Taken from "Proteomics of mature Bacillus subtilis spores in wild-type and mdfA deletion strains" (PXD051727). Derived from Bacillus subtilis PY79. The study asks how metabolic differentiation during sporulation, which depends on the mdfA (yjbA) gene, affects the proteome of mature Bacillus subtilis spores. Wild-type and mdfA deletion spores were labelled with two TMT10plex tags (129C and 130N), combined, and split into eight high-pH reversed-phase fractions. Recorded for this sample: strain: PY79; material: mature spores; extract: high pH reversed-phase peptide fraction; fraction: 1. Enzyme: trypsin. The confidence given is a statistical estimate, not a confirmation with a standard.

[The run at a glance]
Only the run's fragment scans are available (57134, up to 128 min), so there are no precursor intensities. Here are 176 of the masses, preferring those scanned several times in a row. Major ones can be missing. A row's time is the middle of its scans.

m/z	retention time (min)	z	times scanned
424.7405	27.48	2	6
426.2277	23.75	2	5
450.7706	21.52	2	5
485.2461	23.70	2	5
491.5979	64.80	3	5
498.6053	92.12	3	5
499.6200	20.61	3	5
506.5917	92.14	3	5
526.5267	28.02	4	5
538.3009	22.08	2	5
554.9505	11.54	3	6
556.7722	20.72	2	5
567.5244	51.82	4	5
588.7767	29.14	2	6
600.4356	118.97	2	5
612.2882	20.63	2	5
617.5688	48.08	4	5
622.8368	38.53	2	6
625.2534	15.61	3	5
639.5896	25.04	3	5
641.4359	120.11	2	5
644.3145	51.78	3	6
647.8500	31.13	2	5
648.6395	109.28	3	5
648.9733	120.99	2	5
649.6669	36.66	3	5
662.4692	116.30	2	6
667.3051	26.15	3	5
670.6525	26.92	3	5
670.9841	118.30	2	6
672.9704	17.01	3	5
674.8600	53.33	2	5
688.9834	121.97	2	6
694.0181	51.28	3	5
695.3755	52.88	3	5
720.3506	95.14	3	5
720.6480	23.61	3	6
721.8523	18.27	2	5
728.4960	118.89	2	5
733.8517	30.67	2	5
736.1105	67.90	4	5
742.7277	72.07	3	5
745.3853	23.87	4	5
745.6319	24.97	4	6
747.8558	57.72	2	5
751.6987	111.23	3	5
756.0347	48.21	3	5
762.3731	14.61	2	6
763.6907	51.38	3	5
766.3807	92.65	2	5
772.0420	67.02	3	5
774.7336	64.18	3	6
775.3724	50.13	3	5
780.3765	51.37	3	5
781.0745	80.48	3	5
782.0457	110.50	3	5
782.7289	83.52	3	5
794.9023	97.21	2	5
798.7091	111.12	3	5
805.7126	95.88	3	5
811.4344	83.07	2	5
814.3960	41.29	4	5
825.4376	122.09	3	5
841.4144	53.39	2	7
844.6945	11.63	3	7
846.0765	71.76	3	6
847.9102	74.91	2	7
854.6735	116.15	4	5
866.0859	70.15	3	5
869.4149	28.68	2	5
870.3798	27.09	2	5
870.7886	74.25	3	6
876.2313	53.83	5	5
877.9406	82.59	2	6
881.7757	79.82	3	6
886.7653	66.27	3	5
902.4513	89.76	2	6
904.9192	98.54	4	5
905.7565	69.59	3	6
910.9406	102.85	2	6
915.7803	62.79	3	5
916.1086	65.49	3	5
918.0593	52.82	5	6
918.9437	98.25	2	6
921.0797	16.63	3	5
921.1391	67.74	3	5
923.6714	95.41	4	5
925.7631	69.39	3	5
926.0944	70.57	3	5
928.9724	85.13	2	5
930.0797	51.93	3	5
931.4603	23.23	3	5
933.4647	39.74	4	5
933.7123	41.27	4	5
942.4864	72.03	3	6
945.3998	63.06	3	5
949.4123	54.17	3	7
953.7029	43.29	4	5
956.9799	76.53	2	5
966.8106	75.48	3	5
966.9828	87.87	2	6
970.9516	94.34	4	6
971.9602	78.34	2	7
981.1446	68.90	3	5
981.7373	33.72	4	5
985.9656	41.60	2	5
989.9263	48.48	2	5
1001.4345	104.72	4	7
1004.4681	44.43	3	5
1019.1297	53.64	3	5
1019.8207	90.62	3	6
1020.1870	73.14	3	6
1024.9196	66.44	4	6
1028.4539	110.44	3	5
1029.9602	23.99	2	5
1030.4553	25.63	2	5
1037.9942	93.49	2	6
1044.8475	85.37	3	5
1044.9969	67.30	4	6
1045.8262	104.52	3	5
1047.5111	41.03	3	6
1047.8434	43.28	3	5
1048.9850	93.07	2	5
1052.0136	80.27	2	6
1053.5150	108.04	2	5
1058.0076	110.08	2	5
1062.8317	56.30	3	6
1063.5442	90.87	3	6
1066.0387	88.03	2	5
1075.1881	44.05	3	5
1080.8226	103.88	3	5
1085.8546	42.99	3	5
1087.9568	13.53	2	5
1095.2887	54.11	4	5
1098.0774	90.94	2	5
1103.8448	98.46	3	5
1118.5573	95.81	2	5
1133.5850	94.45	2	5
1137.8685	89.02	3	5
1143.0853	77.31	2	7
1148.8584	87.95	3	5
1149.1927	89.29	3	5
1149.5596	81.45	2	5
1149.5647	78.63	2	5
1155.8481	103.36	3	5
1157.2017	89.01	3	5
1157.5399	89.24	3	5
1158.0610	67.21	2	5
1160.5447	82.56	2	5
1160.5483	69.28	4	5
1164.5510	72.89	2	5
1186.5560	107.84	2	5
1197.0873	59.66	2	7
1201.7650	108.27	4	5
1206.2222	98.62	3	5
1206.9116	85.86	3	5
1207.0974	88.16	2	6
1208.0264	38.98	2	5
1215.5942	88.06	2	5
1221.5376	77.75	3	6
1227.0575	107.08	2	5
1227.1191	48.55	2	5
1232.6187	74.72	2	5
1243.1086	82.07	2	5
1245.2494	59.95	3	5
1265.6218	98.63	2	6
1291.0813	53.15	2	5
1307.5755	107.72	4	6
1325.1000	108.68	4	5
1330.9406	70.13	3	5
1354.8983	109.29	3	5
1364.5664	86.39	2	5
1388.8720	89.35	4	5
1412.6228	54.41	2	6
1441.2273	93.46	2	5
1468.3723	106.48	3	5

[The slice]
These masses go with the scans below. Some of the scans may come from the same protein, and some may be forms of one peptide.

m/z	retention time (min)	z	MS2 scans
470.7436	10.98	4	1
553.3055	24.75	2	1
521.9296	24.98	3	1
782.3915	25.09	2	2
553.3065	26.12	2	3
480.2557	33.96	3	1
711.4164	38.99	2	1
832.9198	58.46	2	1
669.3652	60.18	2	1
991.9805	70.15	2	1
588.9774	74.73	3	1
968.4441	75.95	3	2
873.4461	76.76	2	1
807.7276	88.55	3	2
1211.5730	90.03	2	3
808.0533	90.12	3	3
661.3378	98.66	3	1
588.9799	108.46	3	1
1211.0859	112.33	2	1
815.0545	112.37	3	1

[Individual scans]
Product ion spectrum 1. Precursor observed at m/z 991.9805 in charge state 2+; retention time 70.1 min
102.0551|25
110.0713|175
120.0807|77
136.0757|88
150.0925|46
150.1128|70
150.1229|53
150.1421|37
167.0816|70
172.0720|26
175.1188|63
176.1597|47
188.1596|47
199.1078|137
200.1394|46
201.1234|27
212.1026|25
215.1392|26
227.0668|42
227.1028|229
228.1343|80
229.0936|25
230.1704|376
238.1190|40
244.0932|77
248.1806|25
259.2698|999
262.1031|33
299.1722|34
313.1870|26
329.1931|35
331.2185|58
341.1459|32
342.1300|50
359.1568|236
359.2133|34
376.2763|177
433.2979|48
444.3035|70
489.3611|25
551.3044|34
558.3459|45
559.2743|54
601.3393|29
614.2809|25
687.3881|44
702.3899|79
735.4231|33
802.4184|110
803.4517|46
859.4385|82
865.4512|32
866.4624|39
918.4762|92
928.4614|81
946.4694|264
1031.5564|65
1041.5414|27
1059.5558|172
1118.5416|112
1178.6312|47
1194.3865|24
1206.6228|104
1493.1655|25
Peak labels: {"102.0551": "imm E", "120.0807": "imm F", "136.0757": "imm Y", "230.1704": "whole tag", "244.0932": "y2-H2O", "262.1031": "y2", "331.2185": "b1", "341.1459": "y3-H2O", "342.1300": "y3-NH3", "359.1568": "y3", "444.3035": "b2", "558.3459": "b3", "614.2809": "y6", "687.3881": "b4", "802.4184": "b5", "859.4385": "b6", "918.4762": "a7", "928.4614": "b7-H2O", "946.4694": "b7", "1031.5564": "a8", "1041.5414": "b8-H2O", "1059.5558": "b8", "1178.6312": "a9", "1206.6228": "b9"}
Suggested sequence: (+229.16)-TINEDGSLFYPSAPEN
Conf.: 99%

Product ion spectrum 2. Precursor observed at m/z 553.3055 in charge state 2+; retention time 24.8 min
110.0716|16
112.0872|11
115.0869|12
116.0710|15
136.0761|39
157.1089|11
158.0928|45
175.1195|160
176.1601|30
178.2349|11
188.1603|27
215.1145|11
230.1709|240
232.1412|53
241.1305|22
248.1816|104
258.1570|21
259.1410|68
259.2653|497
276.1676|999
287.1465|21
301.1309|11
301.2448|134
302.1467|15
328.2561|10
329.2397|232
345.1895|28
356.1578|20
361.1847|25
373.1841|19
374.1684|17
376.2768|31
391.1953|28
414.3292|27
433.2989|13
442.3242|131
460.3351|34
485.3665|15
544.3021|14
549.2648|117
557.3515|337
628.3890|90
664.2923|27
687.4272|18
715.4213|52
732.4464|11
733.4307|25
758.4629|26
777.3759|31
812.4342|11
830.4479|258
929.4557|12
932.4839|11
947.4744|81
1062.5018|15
Peak labels: {"112.0872": "imm R-NH3", "157.1089": "y1-H2O", "158.0928": "y1-NH3", "175.1195": "y1", "230.1709": "whole tag", "258.1570": "y2-H2O", "259.1410": "y2-NH3", "276.1676": "y2", "301.2448": "a1", "329.2397": "b1", "373.1841": "y3-H2O", "374.1684": "y3-NH3", "391.1953": "y3", "414.3292": "a2", "442.3242": "b2", "544.3021": "precursor-H2O^2+", "549.2648": "y5", "557.3515": "b3", "628.3890": "b4", "664.2923": "y6", "687.4272": "a5", "715.4213": "b5", "777.3759": "y7", "812.4342": "b6-H2O", "830.4479": "b6"}
Suggested sequence: (+229.16)-VIN(+0.98)ASN(+0.98)TR
Conf.: 99%

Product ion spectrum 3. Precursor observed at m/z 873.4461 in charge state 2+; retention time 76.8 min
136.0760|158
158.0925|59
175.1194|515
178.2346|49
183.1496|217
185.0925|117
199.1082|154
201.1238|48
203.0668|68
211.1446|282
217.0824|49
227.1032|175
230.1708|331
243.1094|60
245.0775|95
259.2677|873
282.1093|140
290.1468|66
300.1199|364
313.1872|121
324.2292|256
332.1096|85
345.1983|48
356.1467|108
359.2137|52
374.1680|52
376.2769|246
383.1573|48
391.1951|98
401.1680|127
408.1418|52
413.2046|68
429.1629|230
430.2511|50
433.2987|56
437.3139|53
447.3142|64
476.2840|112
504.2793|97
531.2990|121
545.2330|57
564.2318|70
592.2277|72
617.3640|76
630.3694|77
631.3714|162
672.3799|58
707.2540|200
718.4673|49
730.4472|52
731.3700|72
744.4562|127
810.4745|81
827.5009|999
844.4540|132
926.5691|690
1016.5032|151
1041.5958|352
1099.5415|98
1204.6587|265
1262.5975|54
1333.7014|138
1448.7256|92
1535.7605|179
Peak labels: {"136.0760": "imm Y", "158.0925": "y1-NH3", "175.1194": "y1", "183.1496": "a2", "185.0925": "internal PS", "203.0668": "internal SD", "211.1446": "b2", "217.0824": "internal TD", "245.0775": "internal DE", "282.1093": "internal PSD-H2O", "290.1468": "y2", "300.1199": "internal PSD", "324.2292": "internal PLL", "332.1096": "internal SDE", "374.1680": "y3-NH3", "391.1951": "y3", "408.1418": "internal DEY", "413.2046": "b4", "429.1629": "internal PSDE", "437.3139": "internal PLLI", "504.2793": "y4", "592.2277": "internal PSDEY", "617.3640": "y5", "707.2540": "internal PSDEYD", "730.4472": "y6", "810.4745": "y7-NH3", "827.5009": "y7", "926.5691": "y8", "1041.5958": "y9", "1204.6587": "y10", "1333.7014": "y11", "1448.7256": "y12", "1535.7605": "y13"}
Suggested sequence: LPSDEYDVPLLITDR
Conf.: 99%

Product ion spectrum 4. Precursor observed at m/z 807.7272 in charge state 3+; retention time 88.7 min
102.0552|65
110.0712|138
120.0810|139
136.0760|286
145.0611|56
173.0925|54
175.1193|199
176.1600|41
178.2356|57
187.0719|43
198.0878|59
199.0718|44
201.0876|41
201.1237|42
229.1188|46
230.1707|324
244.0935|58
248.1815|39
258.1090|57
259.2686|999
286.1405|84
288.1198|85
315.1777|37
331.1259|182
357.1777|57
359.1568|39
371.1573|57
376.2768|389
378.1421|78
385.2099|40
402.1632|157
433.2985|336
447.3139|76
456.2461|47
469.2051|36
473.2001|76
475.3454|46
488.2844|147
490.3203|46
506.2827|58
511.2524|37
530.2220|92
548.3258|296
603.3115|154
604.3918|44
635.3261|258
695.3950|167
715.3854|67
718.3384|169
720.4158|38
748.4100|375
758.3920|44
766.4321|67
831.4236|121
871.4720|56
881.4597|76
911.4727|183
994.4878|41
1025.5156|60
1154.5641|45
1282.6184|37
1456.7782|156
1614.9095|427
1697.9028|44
Peak labels: {"102.0552": "imm E", "120.0810": "imm F", "136.0760": "imm Y", "175.1193": "y1", "230.1707": "whole tag", "488.2844": "y4", "506.2827": "b2", "603.3115": "y5", "635.3261": "b3", "718.3384": "y6", "720.4158": "a4", "748.4100": "b4", "831.4236": "y7", "911.4727": "b5", "994.4878": "y8", "1025.5156": "b6", "1154.5641": "b7"}
Suggested sequence: (+229.16)-FEELYNETATYIDDLAER
Conf.: 99%

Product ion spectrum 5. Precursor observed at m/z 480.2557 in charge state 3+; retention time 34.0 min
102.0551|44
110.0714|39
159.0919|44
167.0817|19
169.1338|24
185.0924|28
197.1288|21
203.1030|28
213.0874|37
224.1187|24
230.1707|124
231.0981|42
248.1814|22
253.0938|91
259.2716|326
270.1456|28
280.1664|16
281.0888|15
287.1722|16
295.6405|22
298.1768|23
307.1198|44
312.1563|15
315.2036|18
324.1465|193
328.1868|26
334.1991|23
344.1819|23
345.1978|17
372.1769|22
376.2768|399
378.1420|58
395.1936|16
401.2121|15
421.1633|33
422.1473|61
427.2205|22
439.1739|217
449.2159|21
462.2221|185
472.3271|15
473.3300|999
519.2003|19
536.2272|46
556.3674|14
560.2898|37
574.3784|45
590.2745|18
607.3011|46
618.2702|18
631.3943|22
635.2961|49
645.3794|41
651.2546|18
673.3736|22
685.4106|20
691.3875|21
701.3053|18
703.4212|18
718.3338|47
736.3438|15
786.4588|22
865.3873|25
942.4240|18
Peak labels: {"102.0551": "imm E", "110.0714": "imm H", "159.0919": "imm W", "169.1338": "internal PV-CO", "185.0924": "internal DP-CO", "197.1288": "internal PV", "203.1030": "internal TE-CO", "213.0874": "internal DP", "230.1707": "whole tag", "231.0981": "internal TE", "253.0938": "internal HD", "280.1664": "internal PVT-H2O", "298.1768": "internal PVT", "312.1563": "internal DPV", "324.1465": "b2", "334.1991": "y7^3+", "376.2768": "y1", "421.1633": "b3-H2O", "427.2205": "internal PVTE", "439.1739": "b3", "449.2159": "internal HDPV", "473.3300": "y2", "536.2272": "b4", "556.3674": "y3-H2O", "574.3784": "y3", "607.3011": "a5", "635.2961": "b5", "685.4106": "y4-H2O", "703.4212": "y4", "718.3338": "b6-H2O", "736.3438": "b6", "786.4588": "y5-H2O", "865.3873": "b7"}
Suggested sequence: WHDPVTETPK(+229.16)
Conf.: 99%

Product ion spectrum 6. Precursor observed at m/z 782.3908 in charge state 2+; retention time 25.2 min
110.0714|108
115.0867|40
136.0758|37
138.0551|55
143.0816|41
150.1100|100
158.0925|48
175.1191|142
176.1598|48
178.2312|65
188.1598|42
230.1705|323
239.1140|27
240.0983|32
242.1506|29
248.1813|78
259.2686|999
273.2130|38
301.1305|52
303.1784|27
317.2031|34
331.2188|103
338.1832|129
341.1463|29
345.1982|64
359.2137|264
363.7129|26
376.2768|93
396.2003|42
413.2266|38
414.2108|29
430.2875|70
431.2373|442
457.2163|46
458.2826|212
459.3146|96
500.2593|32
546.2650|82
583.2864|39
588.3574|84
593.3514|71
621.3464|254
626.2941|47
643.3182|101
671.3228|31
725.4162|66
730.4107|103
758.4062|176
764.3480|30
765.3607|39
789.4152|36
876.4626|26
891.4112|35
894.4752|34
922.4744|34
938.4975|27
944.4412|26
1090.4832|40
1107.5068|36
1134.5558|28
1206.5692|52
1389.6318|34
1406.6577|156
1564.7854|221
Peak labels: {"110.0714": "imm H", "136.0758": "imm Y", "158.0925": "y1-NH3", "175.1191": "y1", "230.1705": "whole tag", "303.1784": "y2", "331.2188": "a1", "341.1463": "internal PN(+0.98)Q", "359.2137": "b1", "413.2266": "y3-H2O", "414.2108": "y3-NH3", "430.2875": "a2", "431.2373": "y3", "458.2826": "b2", "546.2650": "y4", "593.3514": "a3", "621.3464": "b3", "626.2941": "y5-NH3", "643.3182": "y5", "730.4107": "a4", "758.4062": "b4"}
Suggested sequence: (+229.16)-EVYHYPN(+0.98)QQR
Conf.: 99%

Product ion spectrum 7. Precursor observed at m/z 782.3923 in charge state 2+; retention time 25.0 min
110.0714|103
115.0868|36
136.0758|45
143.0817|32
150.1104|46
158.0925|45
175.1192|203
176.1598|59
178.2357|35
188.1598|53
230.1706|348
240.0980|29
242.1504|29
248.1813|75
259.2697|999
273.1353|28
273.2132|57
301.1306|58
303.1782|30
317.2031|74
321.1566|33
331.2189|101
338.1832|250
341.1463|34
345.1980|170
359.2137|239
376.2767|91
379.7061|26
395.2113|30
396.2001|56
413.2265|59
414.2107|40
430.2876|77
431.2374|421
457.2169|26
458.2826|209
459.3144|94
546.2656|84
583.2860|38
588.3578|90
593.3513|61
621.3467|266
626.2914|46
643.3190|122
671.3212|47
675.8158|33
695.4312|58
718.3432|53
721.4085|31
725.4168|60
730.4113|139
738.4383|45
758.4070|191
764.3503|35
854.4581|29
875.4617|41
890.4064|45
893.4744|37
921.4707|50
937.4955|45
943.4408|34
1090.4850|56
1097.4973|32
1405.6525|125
The same precursor as scan 6 and at about the same time. The peaks in common include scan 6's b2, b3, b4, y1, y2, y3, y4 and y5.
Peak labels: {"110.0714": "imm H", "136.0758": "imm Y", "158.0925": "y1-NH3", "175.1192": "y1", "230.1706": "whole tag", "303.1782": "y2", "331.2189": "a1", "341.1463": "internal PN(+0.98)Q", "359.2137": "b1", "413.2265": "y3-H2O", "414.2107": "y3-NH3", "430.2876": "a2", "431.2374": "y3", "458.2826": "b2", "546.2656": "y4", "593.3513": "a3", "621.3467": "b3", "626.2914": "y5-NH3", "643.3190": "y5", "730.4113": "a4", "758.4070": "b4", "893.4744": "a5", "921.4707": "b5", "943.4408": "y7"}
Suggested sequence: (+229.16)-EVYHYPN(+0.98)QQR
Conf.: 99%

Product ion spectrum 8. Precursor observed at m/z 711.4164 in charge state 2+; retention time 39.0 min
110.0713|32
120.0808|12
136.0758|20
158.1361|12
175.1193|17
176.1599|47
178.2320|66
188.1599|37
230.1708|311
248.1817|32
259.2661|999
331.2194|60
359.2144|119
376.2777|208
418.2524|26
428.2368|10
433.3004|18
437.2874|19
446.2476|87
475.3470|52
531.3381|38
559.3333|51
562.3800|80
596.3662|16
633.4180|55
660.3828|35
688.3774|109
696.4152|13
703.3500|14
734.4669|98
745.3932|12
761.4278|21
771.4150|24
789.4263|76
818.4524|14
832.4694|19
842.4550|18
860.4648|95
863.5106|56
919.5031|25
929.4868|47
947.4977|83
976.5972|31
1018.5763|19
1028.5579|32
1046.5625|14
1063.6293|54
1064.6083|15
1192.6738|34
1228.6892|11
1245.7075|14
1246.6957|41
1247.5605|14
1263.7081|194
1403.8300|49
Peak labels: {"230.1708": "whole tag", "331.2194": "a1", "359.2144": "b1", "376.2777": "y1", "418.2524": "a2", "428.2368": "b2-H2O", "446.2476": "b2", "475.3470": "y2", "531.3381": "a3", "559.3333": "b3", "562.3800": "y3", "633.4180": "y4", "660.3828": "a4", "688.3774": "b4", "734.4669": "y5", "761.4278": "a5", "771.4150": "b5-H2O", "789.4263": "b5", "832.4694": "a6", "842.4550": "b6-H2O", "860.4648": "b6", "863.5106": "y6", "919.5031": "a7", "929.4868": "b7-H2O", "947.4977": "b7", "976.5972": "y7", "1018.5763": "a8", "1028.5579": "b8-H2O", "1046.5625": "b8", "1063.6293": "y8"}
Suggested sequence: (+229.16)-ESLETASVK(+229.16)
Conf.: 99%

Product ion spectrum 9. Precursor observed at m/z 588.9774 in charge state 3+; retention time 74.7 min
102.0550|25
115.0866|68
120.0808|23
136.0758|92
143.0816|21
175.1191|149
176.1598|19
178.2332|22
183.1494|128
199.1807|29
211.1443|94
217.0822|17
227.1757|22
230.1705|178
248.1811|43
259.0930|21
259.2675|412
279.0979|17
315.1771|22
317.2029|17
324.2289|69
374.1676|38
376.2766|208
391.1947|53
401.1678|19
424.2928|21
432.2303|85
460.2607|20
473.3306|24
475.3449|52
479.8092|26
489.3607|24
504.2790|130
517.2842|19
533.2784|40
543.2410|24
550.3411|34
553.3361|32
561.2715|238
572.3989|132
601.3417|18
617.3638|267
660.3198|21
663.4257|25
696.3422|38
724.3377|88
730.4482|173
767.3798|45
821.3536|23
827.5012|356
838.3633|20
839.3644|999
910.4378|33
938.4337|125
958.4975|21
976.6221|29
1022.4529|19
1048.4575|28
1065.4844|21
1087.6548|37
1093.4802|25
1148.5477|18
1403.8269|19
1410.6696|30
Against scan 3, the neutral mass is about 19.03 Da heavier. Shared peaks include scan 3's y1, y3, y4, y5, y6 and y7. Shifted by that mass: scan 3's b4 to 432.2303 (b2 here).
Peak labels: {"102.0550": "imm E", "136.0758": "imm Y", "175.1191": "y1", "183.1494": "internal PL-CO", "199.1807": "internal LL-CO", "211.1443": "internal PL", "217.0822": "internal TD", "227.1757": "internal LL", "230.1705": "whole tag", "279.0979": "internal YD", "317.2029": "b1", "324.2289": "internal PLL", "374.1676": "y3-NH3", "391.1947": "y3", "432.2303": "b2", "504.2790": "y4", "533.2784": "a3", "561.2715": "b3", "617.3638": "y5", "696.3422": "a4", "724.3377": "b4", "730.4482": "y6", "821.3536": "b5-H2O", "827.5012": "y7", "839.3644": "b5", "910.4378": "a6", "938.4337": "b6"}
Suggested sequence: (+229.16)-SDEYDVPLLITDR
Conf.: 99%

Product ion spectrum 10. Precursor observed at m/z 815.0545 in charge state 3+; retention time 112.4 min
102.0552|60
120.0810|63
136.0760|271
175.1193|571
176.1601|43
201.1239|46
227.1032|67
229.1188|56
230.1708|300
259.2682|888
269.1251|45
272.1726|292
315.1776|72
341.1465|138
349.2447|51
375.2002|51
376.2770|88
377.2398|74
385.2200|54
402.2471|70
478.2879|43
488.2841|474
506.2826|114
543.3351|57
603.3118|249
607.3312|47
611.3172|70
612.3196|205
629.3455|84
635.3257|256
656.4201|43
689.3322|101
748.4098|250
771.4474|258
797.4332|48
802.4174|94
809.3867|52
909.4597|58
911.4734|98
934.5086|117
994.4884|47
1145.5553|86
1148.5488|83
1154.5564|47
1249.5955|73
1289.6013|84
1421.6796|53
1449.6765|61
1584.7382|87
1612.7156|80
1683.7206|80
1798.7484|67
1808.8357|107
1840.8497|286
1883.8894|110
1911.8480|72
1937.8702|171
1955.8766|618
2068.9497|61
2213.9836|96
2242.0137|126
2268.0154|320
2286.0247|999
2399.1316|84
Peak labels: nothing assigned
Suggested sequence: unknown

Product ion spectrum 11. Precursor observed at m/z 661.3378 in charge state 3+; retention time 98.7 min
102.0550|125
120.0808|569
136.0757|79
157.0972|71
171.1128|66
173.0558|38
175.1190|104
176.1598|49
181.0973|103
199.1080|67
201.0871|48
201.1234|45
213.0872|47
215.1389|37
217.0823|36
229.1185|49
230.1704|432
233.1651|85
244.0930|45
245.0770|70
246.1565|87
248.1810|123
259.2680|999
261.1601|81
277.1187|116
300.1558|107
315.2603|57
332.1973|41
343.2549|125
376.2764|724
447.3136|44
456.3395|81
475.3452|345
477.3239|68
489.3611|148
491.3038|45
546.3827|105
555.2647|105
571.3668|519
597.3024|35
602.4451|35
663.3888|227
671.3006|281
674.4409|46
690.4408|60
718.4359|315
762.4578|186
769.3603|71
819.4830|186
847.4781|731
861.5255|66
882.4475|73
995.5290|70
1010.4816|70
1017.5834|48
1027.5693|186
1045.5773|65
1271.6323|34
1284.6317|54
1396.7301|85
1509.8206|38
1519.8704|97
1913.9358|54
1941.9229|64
Peak labels: nothing assigned
Suggested sequence: unidentified

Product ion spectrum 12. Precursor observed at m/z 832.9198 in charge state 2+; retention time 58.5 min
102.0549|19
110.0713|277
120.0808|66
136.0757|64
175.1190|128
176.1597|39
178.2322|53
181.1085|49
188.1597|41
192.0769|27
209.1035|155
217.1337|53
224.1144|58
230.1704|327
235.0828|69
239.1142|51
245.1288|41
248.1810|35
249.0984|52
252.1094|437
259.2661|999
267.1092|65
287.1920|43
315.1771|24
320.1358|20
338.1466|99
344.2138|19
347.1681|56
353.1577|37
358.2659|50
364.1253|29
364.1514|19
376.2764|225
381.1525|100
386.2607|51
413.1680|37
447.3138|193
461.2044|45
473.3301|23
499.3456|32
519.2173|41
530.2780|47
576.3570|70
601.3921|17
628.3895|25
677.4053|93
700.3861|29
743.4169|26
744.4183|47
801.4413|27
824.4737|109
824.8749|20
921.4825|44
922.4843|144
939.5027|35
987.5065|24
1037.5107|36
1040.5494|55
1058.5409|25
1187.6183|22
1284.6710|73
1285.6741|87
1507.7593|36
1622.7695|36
Peak labels: nothing assigned
Suggested sequence: no reliable match

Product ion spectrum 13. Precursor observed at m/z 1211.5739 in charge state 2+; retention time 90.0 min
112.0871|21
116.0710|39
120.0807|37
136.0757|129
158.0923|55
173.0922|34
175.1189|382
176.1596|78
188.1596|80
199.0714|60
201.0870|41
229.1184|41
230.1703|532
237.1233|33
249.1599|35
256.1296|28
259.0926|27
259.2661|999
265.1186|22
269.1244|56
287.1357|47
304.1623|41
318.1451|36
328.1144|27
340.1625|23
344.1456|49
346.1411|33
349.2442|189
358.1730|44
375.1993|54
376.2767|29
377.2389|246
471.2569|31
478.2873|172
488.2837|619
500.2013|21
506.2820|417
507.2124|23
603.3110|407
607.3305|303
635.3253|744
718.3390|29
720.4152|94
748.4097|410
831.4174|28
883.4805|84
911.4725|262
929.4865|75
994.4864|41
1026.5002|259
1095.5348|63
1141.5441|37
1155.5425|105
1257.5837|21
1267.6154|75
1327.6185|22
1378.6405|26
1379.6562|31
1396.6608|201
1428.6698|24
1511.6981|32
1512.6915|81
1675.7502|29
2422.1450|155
Against scan 4, this peptide measures about 0.97 Da heavier. The peaks in common include scan 4's b4, b5, y1, y4, y5, y6, y7 and y8. Shifted by that mass: that scan's b6 to 1026.5002, b7 to 1155.5425.
Peak labels: {"112.0871": "imm R-NH3", "120.0807": "imm F", "136.0757": "imm Y", "158.0923": "y1-NH3", "173.0922": "internal TA", "175.1189": "y1", "201.0870": "internal AE", "229.1184": "internal ID", "230.1703": "whole tag", "237.1233": "internal TY-CO", "259.0926": "internal EE", "265.1186": "internal TY", "287.1357": "y2-NH3", "304.1623": "y2", "344.1456": "internal IDD", "349.2442": "a1", "358.1730": "y3-NH3", "375.1993": "y3", "377.2389": "b1", "471.2569": "y4-NH3", "478.2873": "a2", "488.2837": "y4", "506.2820": "b2", "507.2124": "internal YIDD", "603.3110": "y5", "607.3305": "a3", "635.3253": "b3", "718.3390": "y6", "720.4152": "a4", "748.4097": "b4", "831.4174": "y7", "883.4805": "a5", "911.4725": "b5", "994.4864": "y8", "1026.5002": "b6", "1095.5348": "y9", "1155.5425": "b7", "1267.6154": "y11", "1327.6185": "b9", "1378.6405": "y12-H2O", "1396.6608": "y12", "1428.6698": "b10", "1511.6981": "y13", "2422.1450": "precursor"}
Suggested sequence: (+229.16)-FEELYN(+0.98)ETATYIDDLAER
Conf.: 99%

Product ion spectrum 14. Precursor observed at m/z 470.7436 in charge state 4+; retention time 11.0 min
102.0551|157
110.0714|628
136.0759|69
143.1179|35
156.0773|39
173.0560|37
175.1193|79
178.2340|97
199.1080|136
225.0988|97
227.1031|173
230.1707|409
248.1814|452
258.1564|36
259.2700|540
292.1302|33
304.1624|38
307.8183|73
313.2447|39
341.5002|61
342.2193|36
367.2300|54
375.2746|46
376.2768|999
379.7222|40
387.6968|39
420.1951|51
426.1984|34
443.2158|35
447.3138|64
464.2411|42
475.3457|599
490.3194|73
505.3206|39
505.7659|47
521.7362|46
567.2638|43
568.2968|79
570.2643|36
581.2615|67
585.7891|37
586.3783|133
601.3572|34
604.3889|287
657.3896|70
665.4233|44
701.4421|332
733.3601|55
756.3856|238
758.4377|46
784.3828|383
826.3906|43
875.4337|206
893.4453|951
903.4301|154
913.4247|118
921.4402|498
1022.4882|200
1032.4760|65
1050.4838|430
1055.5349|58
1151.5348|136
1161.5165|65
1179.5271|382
Peak labels: {"102.0551": "imm E", "110.0714": "imm H", "199.1080": "internal EP-CO", "227.1031": "internal EP", "230.1707": "whole tag", "307.8183": "b6^3+", "342.2193": "y4-H2O^2+", "367.2300": "b1", "376.2768": "y1", "426.1984": "b9^3+", "475.3457": "y2", "581.2615": "b8-H2O^2+", "586.3783": "y3-H2O", "604.3889": "y3", "701.4421": "y4", "756.3856": "a5", "784.3828": "b5", "893.4453": "a6", "903.4301": "b6-H2O", "921.4402": "b6", "1022.4882": "a7", "1032.4760": "b7-H2O", "1050.4838": "b7", "1151.5348": "a8", "1161.5165": "b8-H2O", "1179.5271": "b8"}
Suggested sequence: (+229.16)-HSDSQHEEPEVK(+229.16)
Conf.: 99%

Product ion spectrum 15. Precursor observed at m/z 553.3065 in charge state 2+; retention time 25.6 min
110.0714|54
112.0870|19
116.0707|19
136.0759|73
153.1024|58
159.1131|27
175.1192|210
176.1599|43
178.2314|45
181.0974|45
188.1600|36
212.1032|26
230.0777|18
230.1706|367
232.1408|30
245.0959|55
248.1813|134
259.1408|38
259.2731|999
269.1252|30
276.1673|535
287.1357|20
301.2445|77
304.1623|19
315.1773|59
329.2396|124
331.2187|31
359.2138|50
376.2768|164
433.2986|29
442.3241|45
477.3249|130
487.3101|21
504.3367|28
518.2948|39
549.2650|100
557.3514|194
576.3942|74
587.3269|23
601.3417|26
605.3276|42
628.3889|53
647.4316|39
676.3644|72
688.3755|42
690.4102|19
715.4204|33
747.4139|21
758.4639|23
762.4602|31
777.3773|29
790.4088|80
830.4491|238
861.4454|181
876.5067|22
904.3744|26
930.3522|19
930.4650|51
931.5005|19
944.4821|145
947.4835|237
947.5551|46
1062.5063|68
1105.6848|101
The same precursor as scan 2. Recurring here: scan 2's b3, b4, b5, b6, y1, y2, y5 and y7.
Peak labels: {"112.0870": "imm R-NH3", "175.1192": "y1", "230.1706": "whole tag", "259.1408": "y2-NH3", "276.1673": "y2", "301.2445": "a1", "329.2396": "b1", "442.3241": "b2", "549.2650": "y5", "557.3514": "b3", "628.3889": "b4", "715.4204": "b5", "777.3773": "y7", "830.4491": "b6", "931.5005": "b7"}
Suggested sequence: (+229.16)-VIN(+0.98)ASN(+0.98)TR
Conf.: 99%

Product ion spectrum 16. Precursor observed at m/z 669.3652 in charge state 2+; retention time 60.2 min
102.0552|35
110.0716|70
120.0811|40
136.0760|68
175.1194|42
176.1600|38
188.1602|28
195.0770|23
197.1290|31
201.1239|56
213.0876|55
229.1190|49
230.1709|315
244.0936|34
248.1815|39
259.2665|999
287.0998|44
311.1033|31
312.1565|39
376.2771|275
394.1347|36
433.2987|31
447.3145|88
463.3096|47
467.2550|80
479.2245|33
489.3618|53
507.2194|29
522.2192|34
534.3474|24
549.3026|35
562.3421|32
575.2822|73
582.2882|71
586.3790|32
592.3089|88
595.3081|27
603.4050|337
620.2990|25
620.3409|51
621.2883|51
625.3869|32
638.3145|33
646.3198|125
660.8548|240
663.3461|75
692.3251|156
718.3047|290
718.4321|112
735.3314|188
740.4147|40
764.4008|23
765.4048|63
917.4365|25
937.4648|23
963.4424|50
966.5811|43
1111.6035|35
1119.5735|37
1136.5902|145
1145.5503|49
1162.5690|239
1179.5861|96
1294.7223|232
Peak labels: nothing assigned
Suggested sequence: no peptide assigned

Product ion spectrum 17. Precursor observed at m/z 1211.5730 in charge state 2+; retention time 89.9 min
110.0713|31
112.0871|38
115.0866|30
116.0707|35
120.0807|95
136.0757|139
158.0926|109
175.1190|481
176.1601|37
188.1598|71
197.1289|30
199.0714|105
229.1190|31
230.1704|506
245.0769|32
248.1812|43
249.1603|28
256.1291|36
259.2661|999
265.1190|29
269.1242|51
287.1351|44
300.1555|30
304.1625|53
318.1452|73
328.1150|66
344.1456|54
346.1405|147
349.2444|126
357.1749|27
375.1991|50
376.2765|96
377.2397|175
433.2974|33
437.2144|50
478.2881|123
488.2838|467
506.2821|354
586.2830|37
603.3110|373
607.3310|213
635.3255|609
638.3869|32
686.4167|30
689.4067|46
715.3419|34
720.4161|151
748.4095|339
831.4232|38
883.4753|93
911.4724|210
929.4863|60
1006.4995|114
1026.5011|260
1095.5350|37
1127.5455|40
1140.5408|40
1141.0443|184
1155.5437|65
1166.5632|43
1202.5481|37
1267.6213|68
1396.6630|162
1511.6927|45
Same precursor as scan 13 and at about the same time. The peaks in common include scan 13's y3, y4, y5, y7, y9, y11, y12 and y13.
Peak labels: {"112.0871": "imm R-NH3", "120.0807": "imm F", "136.0757": "imm Y", "158.0926": "y1-NH3", "175.1190": "y1", "229.1190": "internal ID", "230.1704": "whole tag", "245.0769": "internal N(+0.98)E", "265.1190": "internal TY", "287.1351": "y2-NH3", "300.1555": "internal DLA", "304.1625": "y2", "344.1456": "internal IDD", "349.2444": "a1", "375.1991": "y3", "377.2397": "b1", "478.2881": "a2", "488.2838": "y4", "506.2821": "b2", "586.2830": "y5-NH3", "603.3110": "y5", "607.3310": "a3", "635.3255": "b3", "720.4161": "a4", "748.4095": "b4", "831.4232": "y7", "883.4753": "a5", "911.4724": "b5", "1026.5011": "b6", "1095.5350": "y9", "1127.5455": "a7", "1155.5437": "b7", "1166.5632": "y10", "1267.6213": "y11", "1396.6630": "y12", "1511.6927": "y13"}
Suggested sequence: (+229.16)-FEELYN(+0.98)ETATYIDDLAER
Conf.: 99%

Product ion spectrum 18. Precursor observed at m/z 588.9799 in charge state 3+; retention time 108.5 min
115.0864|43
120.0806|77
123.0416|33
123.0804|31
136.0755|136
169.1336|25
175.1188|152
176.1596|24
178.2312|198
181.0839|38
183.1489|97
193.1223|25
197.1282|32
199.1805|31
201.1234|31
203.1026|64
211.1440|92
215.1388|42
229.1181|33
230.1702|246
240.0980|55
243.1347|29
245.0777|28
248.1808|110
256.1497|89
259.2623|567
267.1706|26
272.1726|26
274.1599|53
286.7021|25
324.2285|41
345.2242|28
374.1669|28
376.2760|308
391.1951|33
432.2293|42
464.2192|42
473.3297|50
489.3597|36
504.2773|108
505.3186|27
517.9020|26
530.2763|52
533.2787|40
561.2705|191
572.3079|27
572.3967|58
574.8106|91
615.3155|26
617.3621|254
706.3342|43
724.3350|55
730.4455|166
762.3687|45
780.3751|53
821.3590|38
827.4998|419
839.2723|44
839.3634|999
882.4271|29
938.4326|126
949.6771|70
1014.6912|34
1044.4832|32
The same precursor as scan 9, but 34 min later. Recurring here: scan 9's b5, b6, y1, y3, y4, y5, y6 and y7.
Peak labels: {"136.0755": "imm Y", "169.1336": "internal VP-CO", "175.1188": "y1", "183.1489": "internal PL-CO", "197.1282": "internal VP", "211.1440": "internal PL", "215.1388": "internal IT", "230.1702": "whole tag", "245.0777": "internal DE", "324.2285": "internal PLL", "374.1669": "y3-NH3", "391.1951": "y3", "432.2293": "b2", "504.2773": "y4", "533.2787": "a3", "561.2705": "b3", "617.3621": "y5", "724.3350": "b4", "730.4455": "y6", "821.3590": "b5-H2O", "827.4998": "y7", "839.3634": "b5", "938.4326": "b6"}
Suggested sequence: (+229.16)-SDEYDVPLLITDR
Conf.: 99%

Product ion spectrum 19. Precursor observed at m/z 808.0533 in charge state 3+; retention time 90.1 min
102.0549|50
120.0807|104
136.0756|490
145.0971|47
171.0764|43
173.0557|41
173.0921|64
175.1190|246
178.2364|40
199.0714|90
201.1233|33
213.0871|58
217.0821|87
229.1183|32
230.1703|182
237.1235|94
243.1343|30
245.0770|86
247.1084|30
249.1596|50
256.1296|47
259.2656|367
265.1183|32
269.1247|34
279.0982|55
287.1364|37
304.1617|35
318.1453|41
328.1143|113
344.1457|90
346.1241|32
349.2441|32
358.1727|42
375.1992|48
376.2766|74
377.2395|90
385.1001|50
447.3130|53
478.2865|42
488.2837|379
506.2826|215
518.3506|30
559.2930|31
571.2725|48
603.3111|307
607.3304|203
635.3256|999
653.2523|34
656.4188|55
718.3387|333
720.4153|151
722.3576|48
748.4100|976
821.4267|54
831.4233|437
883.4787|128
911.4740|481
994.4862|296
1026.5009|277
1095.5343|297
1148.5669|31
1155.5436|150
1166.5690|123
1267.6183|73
Same neutral mass as scan 13, at another charge and at about the same time. The peaks in common include scan 13's y3, y4, y5, y6, y7, y8, y9 and y11.
Peak labels: {"102.0549": "imm E", "120.0807": "imm F", "136.0756": "imm Y", "145.0971": "internal TA-CO", "173.0921": "internal TA", "175.1190": "y1", "201.1233": "internal ID-CO", "217.0821": "internal N(+0.98)E-CO", "229.1183": "internal ID", "230.1703": "whole tag", "237.1235": "internal TY-CO", "243.1343": "internal EL", "245.0770": "internal N(+0.98)E", "247.1084": "internal TY-H2O", "265.1183": "internal TY", "279.0982": "internal YN(+0.98)", "287.1364": "y2-NH3", "304.1617": "y2", "328.1143": "internal N(+0.98)ET-H2O", "344.1457": "internal IDD", "346.1241": "internal N(+0.98)ET", "349.2441": "a1", "358.1727": "y3-NH3", "375.1992": "y3", "377.2395": "b1", "478.2865": "a2", "488.2837": "y4", "506.2826": "b2", "603.3111": "y5", "607.3304": "a3", "635.3256": "b3", "718.3387": "y6", "720.4153": "a4", "748.4100": "b4", "831.4233": "y7", "883.4787": "a5", "911.4740": "b5", "994.4862": "y8", "1026.5009": "b6", "1095.5343": "y9", "1148.5669": "y10-H2O", "1155.5436": "b7", "1166.5690": "y10", "1267.6183": "y11"}
Suggested sequence: (+229.16)-FEELYN(+0.98)ETATYIDDLAER
Conf.: 99%

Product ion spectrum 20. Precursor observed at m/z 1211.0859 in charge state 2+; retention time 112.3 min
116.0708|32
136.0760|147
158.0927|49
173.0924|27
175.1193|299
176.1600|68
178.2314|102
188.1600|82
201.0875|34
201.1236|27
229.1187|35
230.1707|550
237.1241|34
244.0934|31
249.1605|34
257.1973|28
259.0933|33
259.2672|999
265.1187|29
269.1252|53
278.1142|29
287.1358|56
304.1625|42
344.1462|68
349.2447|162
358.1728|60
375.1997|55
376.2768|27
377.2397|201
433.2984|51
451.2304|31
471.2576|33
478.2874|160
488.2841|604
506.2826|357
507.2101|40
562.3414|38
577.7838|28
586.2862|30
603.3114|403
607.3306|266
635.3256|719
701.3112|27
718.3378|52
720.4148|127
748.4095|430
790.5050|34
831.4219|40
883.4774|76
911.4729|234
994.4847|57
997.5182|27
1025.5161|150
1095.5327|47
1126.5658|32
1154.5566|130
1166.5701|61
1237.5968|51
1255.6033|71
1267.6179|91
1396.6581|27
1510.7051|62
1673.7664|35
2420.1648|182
The same neutral mass as scan 4, at another charge, but 24 min later. The peaks in common include scan 4's b6, b7, y1, y4, y5, y6, y7 and y8.
Peak labels: {"136.0760": "imm Y", "158.0927": "y1-NH3", "173.0924": "internal TA", "175.1193": "y1", "201.0875": "internal AE", "201.1236": "internal ID-CO", "229.1187": "internal ID", "230.1707": "whole tag", "237.1241": "internal TY-CO", "244.0934": "internal NE", "259.0933": "internal EE", "265.1187": "internal TY", "278.1142": "internal YN", "287.1358": "y2-NH3", "304.1625": "y2", "344.1462": "internal IDD", "349.2447": "a1", "358.1728": "y3-NH3", "375.1997": "y3", "377.2397": "b1", "471.2576": "y4-NH3", "478.2874": "a2", "488.2841": "y4", "506.2826": "b2", "507.2101": "internal YIDD", "586.2862": "y5-NH3", "603.3114": "y5", "607.3306": "a3", "635.3256": "b3", "701.3112": "y6-NH3", "718.3378": "y6", "720.4148": "a4", "748.4095": "b4", "831.4219": "y7", "883.4774": "a5", "911.4729": "b5", "994.4847": "y8", "997.5182": "a6", "1025.5161": "b6", "1095.5327": "y9", "1126.5658": "a7", "1154.5566": "b7", "1166.5701": "y10", "1237.5968": "b8-H2O", "1255.6033": "b8", "1267.6179": "y11", "1396.6581": "y12", "1510.7051": "y13", "1673.7664": "y14"}
Suggested sequence: (+229.16)-FEELYNETATYIDDLAER
Conf.: 99%

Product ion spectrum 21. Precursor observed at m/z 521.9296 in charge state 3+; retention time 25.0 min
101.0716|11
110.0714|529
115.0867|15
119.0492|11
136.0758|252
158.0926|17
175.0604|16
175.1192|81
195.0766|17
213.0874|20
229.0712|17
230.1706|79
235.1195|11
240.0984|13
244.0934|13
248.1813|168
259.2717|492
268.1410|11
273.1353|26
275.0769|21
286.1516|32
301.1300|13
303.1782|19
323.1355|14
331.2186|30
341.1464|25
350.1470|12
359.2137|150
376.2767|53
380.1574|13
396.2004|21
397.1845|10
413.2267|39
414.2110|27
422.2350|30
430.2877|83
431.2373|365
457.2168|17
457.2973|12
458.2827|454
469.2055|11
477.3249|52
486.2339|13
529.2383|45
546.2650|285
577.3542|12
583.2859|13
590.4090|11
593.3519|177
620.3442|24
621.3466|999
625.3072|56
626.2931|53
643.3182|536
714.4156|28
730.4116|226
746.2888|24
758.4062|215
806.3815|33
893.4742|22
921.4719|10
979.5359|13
Same neutral mass as scan 6, at another charge and at about the same time. Shared peaks include that scan's b2, b3, b4, y1, y2, y3, y4 and y5.
Peak labels: {"101.0716": "imm Q", "110.0714": "imm H", "136.0758": "imm Y", "158.0926": "y1-NH3", "175.1192": "y1", "213.0874": "internal PN(+0.98)", "230.1706": "whole tag", "244.0934": "internal N(+0.98)Q", "273.1353": "internal YH-CO", "286.1516": "y2-NH3", "301.1300": "internal YH", "303.1782": "y2", "331.2186": "a1", "341.1464": "internal PN(+0.98)Q", "359.2137": "b1", "413.2267": "y3-H2O", "414.2110": "y3-NH3", "430.2877": "a2", "431.2373": "y3", "458.2827": "b2", "469.2055": "internal PN(+0.98)QQ", "529.2383": "y4-NH3", "546.2650": "y4", "593.3519": "a3", "621.3466": "b3", "626.2931": "y5-NH3", "643.3182": "y5", "730.4116": "a4", "758.4062": "b4", "806.3815": "y6", "893.4742": "a5", "921.4719": "b5"}
Suggested sequence: (+229.16)-EVYHYPN(+0.98)QQR
Conf.: 99%

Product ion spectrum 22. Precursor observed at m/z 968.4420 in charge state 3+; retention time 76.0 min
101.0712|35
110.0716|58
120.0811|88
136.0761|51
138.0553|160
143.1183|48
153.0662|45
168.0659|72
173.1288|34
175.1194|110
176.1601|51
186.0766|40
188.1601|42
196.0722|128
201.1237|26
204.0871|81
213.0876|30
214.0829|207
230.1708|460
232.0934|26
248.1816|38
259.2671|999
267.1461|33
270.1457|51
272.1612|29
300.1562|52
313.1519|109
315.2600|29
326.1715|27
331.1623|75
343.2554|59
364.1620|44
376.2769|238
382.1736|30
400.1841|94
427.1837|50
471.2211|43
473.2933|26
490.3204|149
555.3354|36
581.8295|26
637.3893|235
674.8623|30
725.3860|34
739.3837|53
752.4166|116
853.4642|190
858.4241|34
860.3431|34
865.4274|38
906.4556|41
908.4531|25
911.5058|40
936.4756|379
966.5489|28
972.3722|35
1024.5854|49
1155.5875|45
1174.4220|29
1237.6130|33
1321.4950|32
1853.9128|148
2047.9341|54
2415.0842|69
Peak labels: nothing assigned
Suggested sequence: no peptide assigned

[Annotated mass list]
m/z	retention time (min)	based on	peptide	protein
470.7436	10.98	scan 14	(+229.16)-HSDSQHEEPEVK(+229.16)	cotA
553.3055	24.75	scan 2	(+229.16)-VIN(+0.98)ASN(+0.98)TR	cotA
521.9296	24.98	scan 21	(+229.16)-EVYHYPN(+0.98)QQR	cotA
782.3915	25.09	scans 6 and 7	(+229.16)-EVYHYPN(+0.98)QQR	cotA
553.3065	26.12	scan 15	(+229.16)-VIN(+0.98)ASN(+0.98)TR	cotA
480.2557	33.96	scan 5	WHDPVTETPK(+229.16)	cotA
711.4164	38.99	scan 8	(+229.16)-ESLETASVK(+229.16)	dps
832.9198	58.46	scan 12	unknown	-
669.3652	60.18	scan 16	unknown	-
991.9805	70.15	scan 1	(+229.16)-TINEDGSLFYPSAPEN	cotA
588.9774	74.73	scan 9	(+229.16)-SDEYDVPLLITDR	cotA
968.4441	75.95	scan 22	unknown	-
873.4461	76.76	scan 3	LPSDEYDVPLLITDR	cotA
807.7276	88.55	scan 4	(+229.16)-FEELYNETATYIDDLAER	dps
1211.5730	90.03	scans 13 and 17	(+229.16)-FEELYN(+0.98)ETATYIDDLAER	dps
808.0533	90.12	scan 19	(+229.16)-FEELYN(+0.98)ETATYIDDLAER	dps
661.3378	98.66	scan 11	unknown	-
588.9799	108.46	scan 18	(+229.16)-SDEYDVPLLITDR	cotA
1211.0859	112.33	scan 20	(+229.16)-FEELYNETATYIDDLAER	dps
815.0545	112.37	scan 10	unknown	-

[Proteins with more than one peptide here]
- Scans 1, 2, 3, 5, 6, 7, 9, 14, 15, 18 and 21: 7 peptides of Laccase (cotA, P07788). These scans cover residues 90-101, 137-146, 184-214, 254-261 and 393-402 of its 513 residues.
- Scans 4, 8, 13, 17, 19 and 20: 2 peptides of General stress protein 20U (dps, P80879). These scans cover residues 42-59 and 73-81 of its 145 residues.